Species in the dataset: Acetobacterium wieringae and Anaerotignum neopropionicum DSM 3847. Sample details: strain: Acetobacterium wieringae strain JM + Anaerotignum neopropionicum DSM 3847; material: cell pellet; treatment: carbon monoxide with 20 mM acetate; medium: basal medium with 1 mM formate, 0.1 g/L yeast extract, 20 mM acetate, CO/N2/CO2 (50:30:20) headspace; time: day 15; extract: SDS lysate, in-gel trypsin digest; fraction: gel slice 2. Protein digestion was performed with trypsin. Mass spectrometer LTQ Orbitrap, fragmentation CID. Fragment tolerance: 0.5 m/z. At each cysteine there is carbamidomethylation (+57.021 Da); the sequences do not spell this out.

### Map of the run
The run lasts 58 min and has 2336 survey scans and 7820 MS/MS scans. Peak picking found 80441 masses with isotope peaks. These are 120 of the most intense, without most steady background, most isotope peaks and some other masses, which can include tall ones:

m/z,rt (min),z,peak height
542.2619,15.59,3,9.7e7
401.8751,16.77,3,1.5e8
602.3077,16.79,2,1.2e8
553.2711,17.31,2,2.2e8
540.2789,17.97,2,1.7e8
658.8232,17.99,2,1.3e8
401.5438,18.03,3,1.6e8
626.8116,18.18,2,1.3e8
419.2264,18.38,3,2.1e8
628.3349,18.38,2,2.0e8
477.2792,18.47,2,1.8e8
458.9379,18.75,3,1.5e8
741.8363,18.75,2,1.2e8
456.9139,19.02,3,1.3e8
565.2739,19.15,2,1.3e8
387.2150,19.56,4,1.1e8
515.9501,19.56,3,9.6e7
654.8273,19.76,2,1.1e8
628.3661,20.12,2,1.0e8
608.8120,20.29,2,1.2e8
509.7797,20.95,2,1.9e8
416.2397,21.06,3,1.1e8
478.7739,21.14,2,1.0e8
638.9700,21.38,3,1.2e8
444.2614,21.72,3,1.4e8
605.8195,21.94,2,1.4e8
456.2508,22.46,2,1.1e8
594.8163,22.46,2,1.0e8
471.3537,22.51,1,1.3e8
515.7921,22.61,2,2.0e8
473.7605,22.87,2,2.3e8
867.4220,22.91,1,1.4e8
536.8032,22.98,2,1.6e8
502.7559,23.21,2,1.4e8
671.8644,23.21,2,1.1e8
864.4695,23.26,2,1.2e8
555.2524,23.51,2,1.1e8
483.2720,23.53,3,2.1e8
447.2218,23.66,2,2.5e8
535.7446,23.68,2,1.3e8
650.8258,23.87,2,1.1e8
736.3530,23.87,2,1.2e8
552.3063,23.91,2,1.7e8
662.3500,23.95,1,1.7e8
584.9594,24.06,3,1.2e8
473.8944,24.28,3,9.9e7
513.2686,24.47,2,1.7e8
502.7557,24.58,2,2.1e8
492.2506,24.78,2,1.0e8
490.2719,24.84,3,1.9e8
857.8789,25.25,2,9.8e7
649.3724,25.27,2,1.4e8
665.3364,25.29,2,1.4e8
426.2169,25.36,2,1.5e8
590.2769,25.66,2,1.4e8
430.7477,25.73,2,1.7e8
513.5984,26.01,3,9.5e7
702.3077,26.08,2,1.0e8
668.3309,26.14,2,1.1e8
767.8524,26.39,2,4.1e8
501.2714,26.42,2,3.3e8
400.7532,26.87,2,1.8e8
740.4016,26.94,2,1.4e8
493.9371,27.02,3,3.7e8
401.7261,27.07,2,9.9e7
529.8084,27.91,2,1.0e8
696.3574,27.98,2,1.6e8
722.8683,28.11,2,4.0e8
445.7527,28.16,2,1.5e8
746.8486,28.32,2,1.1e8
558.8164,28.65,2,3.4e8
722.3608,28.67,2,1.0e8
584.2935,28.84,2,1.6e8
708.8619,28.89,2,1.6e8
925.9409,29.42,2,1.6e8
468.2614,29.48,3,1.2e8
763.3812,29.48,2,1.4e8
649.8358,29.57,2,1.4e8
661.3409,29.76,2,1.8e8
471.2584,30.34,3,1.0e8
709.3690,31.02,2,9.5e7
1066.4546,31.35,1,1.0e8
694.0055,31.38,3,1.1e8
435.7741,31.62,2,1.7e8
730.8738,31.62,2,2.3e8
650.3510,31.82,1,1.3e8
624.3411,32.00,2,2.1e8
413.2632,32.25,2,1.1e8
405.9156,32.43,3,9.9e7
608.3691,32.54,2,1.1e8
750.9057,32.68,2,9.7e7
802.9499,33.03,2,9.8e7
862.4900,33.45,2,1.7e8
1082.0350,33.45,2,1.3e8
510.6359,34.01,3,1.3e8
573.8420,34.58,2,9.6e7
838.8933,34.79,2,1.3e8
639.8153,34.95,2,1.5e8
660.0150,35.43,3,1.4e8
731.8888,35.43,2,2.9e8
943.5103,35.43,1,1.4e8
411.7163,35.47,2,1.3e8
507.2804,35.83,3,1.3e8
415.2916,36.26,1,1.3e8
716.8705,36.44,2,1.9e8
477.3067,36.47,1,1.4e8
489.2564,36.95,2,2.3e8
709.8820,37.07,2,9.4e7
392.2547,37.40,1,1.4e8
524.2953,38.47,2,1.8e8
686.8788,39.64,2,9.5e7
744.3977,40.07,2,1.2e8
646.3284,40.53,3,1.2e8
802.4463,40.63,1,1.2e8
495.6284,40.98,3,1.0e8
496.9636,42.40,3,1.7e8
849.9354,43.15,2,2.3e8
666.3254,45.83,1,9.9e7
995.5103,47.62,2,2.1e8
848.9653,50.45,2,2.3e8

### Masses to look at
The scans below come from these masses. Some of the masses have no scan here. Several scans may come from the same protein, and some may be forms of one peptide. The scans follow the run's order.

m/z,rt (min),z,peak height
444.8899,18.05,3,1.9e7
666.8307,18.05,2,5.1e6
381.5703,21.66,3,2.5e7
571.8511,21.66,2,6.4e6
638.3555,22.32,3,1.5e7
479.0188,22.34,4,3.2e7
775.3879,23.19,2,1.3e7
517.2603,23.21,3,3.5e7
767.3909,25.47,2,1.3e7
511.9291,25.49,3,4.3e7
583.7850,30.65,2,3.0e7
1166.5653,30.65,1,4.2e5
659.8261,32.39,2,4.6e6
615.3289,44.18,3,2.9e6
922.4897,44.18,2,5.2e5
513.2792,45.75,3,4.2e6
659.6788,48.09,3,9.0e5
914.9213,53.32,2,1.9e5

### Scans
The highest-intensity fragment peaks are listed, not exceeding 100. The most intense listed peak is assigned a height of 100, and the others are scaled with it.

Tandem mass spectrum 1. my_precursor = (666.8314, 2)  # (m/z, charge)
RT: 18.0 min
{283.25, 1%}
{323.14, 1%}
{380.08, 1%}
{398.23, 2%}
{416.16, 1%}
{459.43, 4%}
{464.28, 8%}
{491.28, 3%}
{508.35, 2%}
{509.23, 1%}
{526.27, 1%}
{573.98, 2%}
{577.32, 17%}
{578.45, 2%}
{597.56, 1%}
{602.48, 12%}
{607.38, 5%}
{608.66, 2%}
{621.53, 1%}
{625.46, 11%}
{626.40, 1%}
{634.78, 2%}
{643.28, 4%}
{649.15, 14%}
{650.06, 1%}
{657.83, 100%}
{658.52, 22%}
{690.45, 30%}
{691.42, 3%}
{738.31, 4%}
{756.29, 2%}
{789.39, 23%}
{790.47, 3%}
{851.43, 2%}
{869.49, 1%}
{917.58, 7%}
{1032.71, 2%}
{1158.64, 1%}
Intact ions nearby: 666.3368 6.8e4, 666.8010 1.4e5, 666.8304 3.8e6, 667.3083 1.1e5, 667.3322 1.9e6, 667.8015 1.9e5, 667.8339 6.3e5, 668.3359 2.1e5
Best hit: EGNDKVILCER (very high)
Explained peaks: 398.23 = b4-H2O+ | 459.43 = y7++ | 464.28 = y3+ | 577.32 = y4+ | 578.45 = y4+ M+1 | 602.48 = y10++ | 625.46 = b6-H2O+ | 643.28 = b6+ | 657.83 = precursor-H2O++ | 690.45 = y5+ | 691.42 = y5+ M+1 | 738.31 = b7-H2O+ | 756.29 = b7+ | 789.39 = y6+ | 790.47 = y6+ M+1 | 917.58 = y7+

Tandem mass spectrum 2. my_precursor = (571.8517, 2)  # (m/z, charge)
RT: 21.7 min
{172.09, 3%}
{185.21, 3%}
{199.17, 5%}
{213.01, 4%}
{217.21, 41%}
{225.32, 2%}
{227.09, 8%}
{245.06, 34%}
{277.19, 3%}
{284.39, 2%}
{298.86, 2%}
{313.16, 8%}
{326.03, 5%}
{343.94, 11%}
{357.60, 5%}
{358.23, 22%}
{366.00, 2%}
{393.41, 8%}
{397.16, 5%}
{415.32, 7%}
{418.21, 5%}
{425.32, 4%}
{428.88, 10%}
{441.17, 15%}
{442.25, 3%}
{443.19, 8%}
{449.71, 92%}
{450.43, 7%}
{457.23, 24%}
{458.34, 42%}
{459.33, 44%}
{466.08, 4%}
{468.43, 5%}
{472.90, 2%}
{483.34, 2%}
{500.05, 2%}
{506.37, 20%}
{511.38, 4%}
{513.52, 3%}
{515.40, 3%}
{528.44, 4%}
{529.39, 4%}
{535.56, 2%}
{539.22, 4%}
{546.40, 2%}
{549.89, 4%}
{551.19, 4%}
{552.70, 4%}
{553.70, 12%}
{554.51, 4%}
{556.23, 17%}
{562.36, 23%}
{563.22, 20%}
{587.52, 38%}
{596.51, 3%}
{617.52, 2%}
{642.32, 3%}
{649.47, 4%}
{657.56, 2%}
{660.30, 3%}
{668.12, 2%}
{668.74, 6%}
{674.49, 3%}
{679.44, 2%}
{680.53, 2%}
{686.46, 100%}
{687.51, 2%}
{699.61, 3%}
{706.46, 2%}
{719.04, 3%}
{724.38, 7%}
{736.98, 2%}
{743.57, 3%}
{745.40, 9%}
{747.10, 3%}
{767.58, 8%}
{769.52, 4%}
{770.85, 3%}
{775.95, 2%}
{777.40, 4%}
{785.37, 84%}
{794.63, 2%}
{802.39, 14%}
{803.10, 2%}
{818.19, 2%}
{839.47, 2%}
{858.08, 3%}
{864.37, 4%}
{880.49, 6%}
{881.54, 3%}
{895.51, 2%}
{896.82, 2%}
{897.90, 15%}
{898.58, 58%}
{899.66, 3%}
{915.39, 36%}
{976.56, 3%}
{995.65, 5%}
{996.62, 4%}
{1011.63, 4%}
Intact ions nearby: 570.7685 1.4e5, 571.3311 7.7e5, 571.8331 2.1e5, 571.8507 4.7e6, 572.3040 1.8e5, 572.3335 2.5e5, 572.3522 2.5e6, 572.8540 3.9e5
Best hit: MIIVVKPNTK (very high)
Explained peaks: 217.21 = a2+ | 227.09 = b2-H2O+ | 245.06 = b2+ | 343.94 = y6++ | 358.23 = b3+ | 441.17 = y4-H2O+ or y8-H2O++ | 449.71 = y8++ | 457.23 = b4+ | 459.33 = y4+ | 506.37 = y9++ | 556.23 = b5+ | 587.52 = y5+ | 686.46 = y6+ | 687.51 = y6+ M+1 | 767.58 = y7-H2O+ | 785.37 = y7+ | 895.51 = b8+ | 898.58 = y8+ | 899.66 = y8+ M+1 | 1011.63 = y9+

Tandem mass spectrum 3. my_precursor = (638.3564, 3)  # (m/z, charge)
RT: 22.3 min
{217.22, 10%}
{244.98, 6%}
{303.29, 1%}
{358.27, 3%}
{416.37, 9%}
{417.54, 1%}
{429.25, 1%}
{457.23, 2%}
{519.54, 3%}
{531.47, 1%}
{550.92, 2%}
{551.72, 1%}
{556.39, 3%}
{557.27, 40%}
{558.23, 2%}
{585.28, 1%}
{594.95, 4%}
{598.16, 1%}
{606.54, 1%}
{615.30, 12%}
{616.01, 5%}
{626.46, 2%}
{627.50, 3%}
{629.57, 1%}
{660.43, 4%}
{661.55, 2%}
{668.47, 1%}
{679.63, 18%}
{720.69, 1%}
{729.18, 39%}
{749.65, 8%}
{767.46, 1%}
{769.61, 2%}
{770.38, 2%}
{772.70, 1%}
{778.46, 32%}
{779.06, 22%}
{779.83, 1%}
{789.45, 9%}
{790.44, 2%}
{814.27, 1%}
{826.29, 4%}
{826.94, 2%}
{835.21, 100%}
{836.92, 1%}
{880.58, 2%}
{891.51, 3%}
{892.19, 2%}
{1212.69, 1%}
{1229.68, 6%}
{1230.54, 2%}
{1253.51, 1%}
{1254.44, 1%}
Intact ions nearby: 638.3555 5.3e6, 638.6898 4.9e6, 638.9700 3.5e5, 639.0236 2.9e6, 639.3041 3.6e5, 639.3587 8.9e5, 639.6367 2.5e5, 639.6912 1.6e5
Relative to scan 2, the neutral mass is about 770.36 Da heavier. Recurring here: that scan's b3+, b4+ and b5+. Moved by the same mass, divided by the ion's charge: that scan's y4+ to 1229.68 (y10+ here), y6++ to 729.18 (y12++ here), y8++ to 835.21 (y14++ here), y9++ to 891.51 (y15++ here).
Best hit: MIIVVKPNTKEEDIQR (very high)
Explained peaks: 217.22 = a2+ | 358.27 = b3+ | 416.37 = y3+ | 417.54 = y3+ M+1 | 457.23 = b4+ | 519.54 = y13+++ | 556.39 = b5+ | 557.27 = y14+++ | 594.95 = y15+++ | 615.30 = y10++ | 627.50 = b11++ | 660.43 = y5+ | 661.55 = y5+ M+1 | 679.63 = y11++ | 729.18 = y12++ | 749.65 = b13++ | 769.61 = y13-H2O++ | 778.46 = y13++ | 789.45 = y6+ | 790.44 = y6+ M+1 | 835.21 = y14++ | 891.51 = y15++ | 1229.68 = y10+ | 1230.54 = y10+ M+1

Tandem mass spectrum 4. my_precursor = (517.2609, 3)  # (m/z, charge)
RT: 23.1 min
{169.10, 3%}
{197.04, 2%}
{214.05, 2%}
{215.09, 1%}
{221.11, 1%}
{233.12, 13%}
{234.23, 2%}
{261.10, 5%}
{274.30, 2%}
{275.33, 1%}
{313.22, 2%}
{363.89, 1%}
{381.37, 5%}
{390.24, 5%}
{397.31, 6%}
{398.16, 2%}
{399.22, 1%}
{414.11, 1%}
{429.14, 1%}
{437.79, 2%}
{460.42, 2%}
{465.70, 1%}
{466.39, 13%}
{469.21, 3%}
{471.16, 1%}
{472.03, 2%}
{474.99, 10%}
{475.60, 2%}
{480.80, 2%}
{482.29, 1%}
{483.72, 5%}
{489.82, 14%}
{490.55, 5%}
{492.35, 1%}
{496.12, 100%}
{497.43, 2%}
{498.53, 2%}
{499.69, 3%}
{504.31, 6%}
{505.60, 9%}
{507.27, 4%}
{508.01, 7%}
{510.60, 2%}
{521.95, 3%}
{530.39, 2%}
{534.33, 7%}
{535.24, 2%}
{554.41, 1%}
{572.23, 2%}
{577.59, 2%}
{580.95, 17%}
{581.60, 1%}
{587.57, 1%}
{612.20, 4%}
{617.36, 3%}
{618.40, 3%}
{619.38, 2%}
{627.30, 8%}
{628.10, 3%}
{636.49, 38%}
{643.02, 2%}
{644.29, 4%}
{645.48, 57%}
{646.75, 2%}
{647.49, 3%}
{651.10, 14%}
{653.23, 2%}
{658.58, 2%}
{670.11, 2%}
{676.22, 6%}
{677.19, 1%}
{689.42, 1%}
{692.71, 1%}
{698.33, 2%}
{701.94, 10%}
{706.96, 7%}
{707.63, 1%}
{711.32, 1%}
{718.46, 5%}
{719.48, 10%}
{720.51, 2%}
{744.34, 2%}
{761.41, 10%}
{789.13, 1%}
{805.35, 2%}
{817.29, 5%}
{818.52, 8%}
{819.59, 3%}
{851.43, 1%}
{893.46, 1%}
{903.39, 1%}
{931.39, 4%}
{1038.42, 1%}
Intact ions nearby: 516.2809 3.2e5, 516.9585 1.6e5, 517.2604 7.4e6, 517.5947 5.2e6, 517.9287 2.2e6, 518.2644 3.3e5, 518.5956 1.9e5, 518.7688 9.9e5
Best hit: M(ox)IETQGLNIHYSK (very high)
Explained peaks: 233.12 = a2+ | 261.10 = b2+ | 381.37 = y6++ | 390.24 = b3+ | 397.31 = y3+ | 398.16 = y3+ M+1 | 466.39 = y8++ | 534.33 = y4+ | 535.24 = y4+ M+1 | 580.95 = y10++ | 636.49 = y11-H2O++ | 645.48 = y11++ | 647.49 = y5+ | 701.94 = y12++ | 761.41 = y6+

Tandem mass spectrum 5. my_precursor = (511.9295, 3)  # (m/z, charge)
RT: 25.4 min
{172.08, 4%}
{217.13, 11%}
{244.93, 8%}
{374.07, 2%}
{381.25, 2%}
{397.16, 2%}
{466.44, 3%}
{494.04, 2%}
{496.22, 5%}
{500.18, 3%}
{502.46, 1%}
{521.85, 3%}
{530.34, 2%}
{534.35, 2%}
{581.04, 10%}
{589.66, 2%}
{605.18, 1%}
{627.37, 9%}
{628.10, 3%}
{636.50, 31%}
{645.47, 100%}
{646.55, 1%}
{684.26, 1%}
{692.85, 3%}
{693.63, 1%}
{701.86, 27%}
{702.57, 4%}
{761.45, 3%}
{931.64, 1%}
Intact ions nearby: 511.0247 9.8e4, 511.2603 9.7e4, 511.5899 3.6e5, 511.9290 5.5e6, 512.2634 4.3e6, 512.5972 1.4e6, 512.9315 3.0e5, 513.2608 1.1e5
Relative to scan 4, this peptide measures about 15.99 Da lighter. Recurring here: that scan's y4+, y6+, y6++, y8++, y10++, y11++ and y12++. Shifted by that mass: scan 4's b2+ to 244.93.
Best hit: MIETQGLNIHYSK (very high)
Explained peaks: 217.13 = a2+ or y2-NH3+ | 244.93 = b2+ | 381.25 = y6++ | 466.44 = y8++ | 534.35 = y4+ | 581.04 = y10++ | 636.50 = y11-H2O++ | 645.47 = y11++ | 692.85 = y12-H2O++ | 701.86 = y12++ | 761.45 = y6+

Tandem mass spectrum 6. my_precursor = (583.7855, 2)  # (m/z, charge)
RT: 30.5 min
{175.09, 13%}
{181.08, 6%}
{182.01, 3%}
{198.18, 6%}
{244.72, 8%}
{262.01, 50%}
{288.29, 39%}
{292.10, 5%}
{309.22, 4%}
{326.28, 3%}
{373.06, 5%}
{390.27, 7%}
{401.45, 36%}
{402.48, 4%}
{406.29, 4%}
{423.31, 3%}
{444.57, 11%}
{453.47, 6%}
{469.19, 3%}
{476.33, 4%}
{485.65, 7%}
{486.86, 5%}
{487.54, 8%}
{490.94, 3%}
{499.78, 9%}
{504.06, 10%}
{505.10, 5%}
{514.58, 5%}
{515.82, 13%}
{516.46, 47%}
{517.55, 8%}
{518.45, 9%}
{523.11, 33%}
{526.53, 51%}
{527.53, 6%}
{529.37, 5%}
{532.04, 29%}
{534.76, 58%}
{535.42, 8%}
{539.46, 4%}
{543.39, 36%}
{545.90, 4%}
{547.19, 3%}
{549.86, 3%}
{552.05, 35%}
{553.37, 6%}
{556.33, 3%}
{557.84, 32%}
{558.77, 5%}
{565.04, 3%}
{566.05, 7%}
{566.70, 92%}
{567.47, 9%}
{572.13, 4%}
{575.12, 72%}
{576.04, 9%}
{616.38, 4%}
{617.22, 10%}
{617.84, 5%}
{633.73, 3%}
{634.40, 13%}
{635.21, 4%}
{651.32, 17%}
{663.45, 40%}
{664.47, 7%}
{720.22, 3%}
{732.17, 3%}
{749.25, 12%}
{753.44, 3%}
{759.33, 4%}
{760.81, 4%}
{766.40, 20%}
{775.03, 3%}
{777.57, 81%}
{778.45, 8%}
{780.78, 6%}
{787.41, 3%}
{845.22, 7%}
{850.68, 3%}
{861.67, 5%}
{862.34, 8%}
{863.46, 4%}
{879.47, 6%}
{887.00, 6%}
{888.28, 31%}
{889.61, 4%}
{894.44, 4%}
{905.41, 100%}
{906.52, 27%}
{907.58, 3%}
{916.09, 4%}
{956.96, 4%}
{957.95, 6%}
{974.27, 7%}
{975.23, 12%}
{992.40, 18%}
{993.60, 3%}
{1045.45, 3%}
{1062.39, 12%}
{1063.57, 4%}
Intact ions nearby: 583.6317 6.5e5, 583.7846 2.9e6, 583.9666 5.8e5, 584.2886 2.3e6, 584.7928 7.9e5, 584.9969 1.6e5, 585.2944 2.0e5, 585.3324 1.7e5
Best hit: NM(ox)QNFDLLR (very high)
Explained peaks: 175.09 = y1+ | 262.01 = b2+ | 288.29 = y2+ | 390.27 = b3+ | 401.45 = y3+ | 402.48 = y3+ M+1 | 504.06 = b4+ | 516.46 = y4+ | 517.55 = y4+ M+1 | 575.12 = precursor-H2O++ | 634.40 = b5-NH3+ | 635.21 = b5-NH3+ M+1 | 651.32 = b5+ | 663.45 = y5+ | 664.47 = y5+ M+1 | 749.25 = b6-NH3+ | 766.40 = b6+ | 777.57 = y6+ | 778.45 = y6+ M+1 | 862.34 = b7-NH3+ | 863.46 = b7-NH3+ M+1 | 879.47 = b7+ | 905.41 = y7+ | 906.52 = y7+ M+1 | 992.40 = b8+ | 993.60 = b8+ M+1

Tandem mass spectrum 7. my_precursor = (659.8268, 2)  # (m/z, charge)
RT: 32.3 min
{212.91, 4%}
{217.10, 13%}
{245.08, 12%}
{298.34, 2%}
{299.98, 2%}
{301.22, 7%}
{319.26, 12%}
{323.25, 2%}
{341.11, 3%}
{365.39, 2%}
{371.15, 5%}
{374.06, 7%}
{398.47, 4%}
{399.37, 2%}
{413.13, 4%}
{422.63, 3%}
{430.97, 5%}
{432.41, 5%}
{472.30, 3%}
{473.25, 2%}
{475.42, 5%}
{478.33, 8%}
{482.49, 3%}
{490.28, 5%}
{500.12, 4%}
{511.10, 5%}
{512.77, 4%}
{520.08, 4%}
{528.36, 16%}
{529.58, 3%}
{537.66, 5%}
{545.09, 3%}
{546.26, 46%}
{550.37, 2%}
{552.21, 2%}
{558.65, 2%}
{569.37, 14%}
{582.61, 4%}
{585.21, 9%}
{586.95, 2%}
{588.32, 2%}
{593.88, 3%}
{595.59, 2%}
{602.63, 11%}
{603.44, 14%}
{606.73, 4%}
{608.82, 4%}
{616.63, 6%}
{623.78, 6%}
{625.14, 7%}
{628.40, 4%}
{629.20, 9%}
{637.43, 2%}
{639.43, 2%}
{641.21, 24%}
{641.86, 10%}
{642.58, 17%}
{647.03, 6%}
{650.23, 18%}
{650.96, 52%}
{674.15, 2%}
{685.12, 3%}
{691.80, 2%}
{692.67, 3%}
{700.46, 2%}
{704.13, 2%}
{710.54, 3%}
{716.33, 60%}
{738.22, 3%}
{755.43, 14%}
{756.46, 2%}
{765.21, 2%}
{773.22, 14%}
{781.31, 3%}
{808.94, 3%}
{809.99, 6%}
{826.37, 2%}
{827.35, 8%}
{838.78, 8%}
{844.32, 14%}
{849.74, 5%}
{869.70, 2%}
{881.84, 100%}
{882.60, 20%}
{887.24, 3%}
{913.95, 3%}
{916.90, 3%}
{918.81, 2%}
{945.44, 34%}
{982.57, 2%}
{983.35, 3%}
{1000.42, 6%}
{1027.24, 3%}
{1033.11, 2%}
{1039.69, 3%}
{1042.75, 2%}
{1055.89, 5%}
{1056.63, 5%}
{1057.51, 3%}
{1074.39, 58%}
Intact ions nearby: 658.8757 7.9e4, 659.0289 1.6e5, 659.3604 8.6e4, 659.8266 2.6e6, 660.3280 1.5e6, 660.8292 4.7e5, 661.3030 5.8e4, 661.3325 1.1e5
Relative to scan 5, the neutral mass is about 215.13 Da lighter. Shared peaks include that scan's b2+. Shifted by that mass: scan 5's y4+ to 319.26 (y2+ here), y6+ to 546.26 (y4+ here).
Best hit: MIETQGLNIHY (very high)
Explained peaks: 217.10 = a2+ | 245.08 = b2+ | 319.26 = y2+ | 374.06 = b3+ | 528.36 = y4-H2O+ | 546.26 = y4+ | 569.37 = b10++ | 585.21 = b5-H2O+ | 603.44 = b5+ | 650.96 = precursor-H2O++ | 716.33 = y6+ | 755.43 = b7-H2O+ | 773.22 = b7+ | 844.32 = y7+ | 887.24 = b8+ | 945.44 = y8+ | 1000.42 = b9+ | 1074.39 = y9+

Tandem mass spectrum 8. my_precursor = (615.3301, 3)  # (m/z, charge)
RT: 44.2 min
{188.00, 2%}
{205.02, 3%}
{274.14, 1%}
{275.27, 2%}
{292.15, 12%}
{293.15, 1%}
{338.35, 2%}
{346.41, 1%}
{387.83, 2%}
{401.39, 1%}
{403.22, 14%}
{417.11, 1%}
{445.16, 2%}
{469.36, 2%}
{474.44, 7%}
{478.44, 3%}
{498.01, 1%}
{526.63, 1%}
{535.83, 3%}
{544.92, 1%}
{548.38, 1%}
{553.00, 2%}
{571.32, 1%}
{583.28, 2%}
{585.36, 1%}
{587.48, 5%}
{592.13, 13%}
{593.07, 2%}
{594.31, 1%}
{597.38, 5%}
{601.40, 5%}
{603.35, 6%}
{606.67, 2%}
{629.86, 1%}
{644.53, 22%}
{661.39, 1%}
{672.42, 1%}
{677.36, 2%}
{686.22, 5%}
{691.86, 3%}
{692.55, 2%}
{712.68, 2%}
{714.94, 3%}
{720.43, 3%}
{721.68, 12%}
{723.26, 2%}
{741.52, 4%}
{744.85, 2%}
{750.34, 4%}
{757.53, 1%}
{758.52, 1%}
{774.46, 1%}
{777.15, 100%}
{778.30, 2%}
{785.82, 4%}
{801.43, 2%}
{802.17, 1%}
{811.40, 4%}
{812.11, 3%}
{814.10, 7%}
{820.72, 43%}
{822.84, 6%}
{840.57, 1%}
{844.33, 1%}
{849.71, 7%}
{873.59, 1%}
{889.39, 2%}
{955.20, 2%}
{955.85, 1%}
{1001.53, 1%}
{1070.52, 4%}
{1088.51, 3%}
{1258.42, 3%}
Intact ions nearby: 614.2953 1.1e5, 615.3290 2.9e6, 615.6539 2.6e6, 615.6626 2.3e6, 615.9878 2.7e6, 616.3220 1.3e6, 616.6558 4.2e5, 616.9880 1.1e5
Best hit: SHLPIIIDPSHATGLSW (very high)
Explained peaks: 205.02 = y1+ | 292.15 = y2+ | 478.44 = y9++ | 535.83 = y10++ | 583.28 = y11-H2O++ | 592.13 = y11++ | 691.86 = b13++ | 720.43 = b14++ | 777.15 = b15++ | 801.43 = y15-H2O++ | 811.40 = b16-H2O++ | 820.72 = b16++ | 889.39 = b8+ | 1070.52 = y10+

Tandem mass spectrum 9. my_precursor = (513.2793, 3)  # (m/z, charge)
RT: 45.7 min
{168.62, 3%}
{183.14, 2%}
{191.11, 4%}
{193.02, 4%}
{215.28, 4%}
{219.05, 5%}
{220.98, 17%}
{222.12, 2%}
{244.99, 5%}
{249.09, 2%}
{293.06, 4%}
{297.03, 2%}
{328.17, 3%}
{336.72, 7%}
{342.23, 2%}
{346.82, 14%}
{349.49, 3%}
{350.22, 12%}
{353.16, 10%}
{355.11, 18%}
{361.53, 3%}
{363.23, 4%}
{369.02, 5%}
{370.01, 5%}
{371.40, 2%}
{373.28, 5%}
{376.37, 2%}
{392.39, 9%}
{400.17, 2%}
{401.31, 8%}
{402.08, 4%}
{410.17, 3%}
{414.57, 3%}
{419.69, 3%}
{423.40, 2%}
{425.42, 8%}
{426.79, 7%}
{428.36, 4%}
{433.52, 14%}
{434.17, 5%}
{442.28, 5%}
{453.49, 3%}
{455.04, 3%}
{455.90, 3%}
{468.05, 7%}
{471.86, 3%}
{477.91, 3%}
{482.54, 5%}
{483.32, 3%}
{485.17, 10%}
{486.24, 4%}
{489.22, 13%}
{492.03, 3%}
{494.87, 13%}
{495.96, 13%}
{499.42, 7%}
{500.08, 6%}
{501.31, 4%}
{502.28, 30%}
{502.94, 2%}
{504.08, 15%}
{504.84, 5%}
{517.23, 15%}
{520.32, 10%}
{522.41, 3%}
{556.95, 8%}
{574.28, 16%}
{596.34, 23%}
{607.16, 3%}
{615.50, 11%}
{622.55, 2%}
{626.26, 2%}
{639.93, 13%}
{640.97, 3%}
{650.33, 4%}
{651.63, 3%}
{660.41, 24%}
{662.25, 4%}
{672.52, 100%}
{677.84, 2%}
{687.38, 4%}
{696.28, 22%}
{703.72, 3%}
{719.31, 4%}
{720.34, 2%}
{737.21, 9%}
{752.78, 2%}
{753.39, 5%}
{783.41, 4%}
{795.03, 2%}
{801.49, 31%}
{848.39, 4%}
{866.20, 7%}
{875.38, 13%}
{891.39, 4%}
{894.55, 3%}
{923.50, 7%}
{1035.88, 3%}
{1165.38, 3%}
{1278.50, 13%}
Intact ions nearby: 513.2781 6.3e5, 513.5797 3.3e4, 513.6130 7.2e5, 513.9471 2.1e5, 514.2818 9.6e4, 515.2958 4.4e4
Best hit: AFQGLGYEGLELLK (very high)
Explained peaks: 191.11 = a2+ | 219.05 = b2+ | 355.11 = y3-H2O+ | 373.28 = y3+ | 392.39 = y7-H2O++ | 401.31 = y7++ | 433.52 = b8++ | 485.17 = y4-NH3+ | 486.24 = y4-NH3+ M+1 | 489.22 = a5+ | 502.28 = y4+ | 517.23 = b5+ | 574.28 = b6+ | 596.34 = y11++ | 615.50 = y5+ | 639.93 = b12++ | 660.41 = y12++ | 672.52 = y6+ | 696.28 = b13++ | 737.21 = b7+ | 801.49 = y7+ | 923.50 = b9+ | 1278.50 = b12+

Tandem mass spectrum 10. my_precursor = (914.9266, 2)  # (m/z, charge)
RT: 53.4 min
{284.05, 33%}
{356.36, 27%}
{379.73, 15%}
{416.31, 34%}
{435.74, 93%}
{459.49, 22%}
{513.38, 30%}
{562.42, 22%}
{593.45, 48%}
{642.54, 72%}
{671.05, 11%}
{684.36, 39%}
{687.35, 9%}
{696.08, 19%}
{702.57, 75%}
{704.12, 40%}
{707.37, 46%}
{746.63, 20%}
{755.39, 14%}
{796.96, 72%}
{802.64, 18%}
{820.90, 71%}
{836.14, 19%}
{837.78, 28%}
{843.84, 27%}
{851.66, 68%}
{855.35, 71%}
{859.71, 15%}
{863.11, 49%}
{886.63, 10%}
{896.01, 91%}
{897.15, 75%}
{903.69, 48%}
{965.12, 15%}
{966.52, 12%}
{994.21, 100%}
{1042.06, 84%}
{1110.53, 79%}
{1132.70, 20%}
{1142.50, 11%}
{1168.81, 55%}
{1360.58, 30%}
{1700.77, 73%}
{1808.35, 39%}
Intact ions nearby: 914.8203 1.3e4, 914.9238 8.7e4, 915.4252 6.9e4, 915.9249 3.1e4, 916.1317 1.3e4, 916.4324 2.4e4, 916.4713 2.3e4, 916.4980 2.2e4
Best hit: not identified

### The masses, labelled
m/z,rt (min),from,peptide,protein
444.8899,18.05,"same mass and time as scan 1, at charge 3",EGNDKVILCER,aroF
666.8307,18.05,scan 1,EGNDKVILCER,aroF
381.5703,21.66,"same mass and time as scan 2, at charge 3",MIIVVKPNTK,aroF
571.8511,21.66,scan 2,MIIVVKPNTK,aroF
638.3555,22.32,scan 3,MIIVVKPNTKEEDIQR,aroF
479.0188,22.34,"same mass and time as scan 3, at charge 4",MIIVVKPNTKEEDIQR,aroF
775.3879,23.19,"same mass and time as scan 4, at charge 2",M(ox)IETQGLNIHYSK,aroF
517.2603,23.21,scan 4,M(ox)IETQGLNIHYSK,aroF
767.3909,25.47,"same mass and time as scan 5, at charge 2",MIETQGLNIHYSK,aroF
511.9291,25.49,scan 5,MIETQGLNIHYSK,aroF
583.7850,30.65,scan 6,NM(ox)QNFDLLR,aroF
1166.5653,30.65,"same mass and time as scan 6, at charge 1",NM(ox)QNFDLLR,aroF
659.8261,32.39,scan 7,MIETQGLNIHY,aroF
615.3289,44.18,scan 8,SHLPIIIDPSHATGLSW,aroF
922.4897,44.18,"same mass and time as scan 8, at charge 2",SHLPIIIDPSHATGLSW,aroF
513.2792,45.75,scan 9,AFQGLGYEGLELLK,aroF
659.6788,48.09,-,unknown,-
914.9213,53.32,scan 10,unknown,-

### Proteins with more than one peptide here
- Scans 1, 2, 3, 4, 5, 6, 7, 8 and 9: 8 peptides of 3-deoxy-7-phosphoheptulonate synthase (aroF, A0A1F2PIE3, Acetobacterium wieringae). These scans cover residues 1-16, 20-32, 138-151, 186-194, 226-236 and 261-277 of its 336 residues.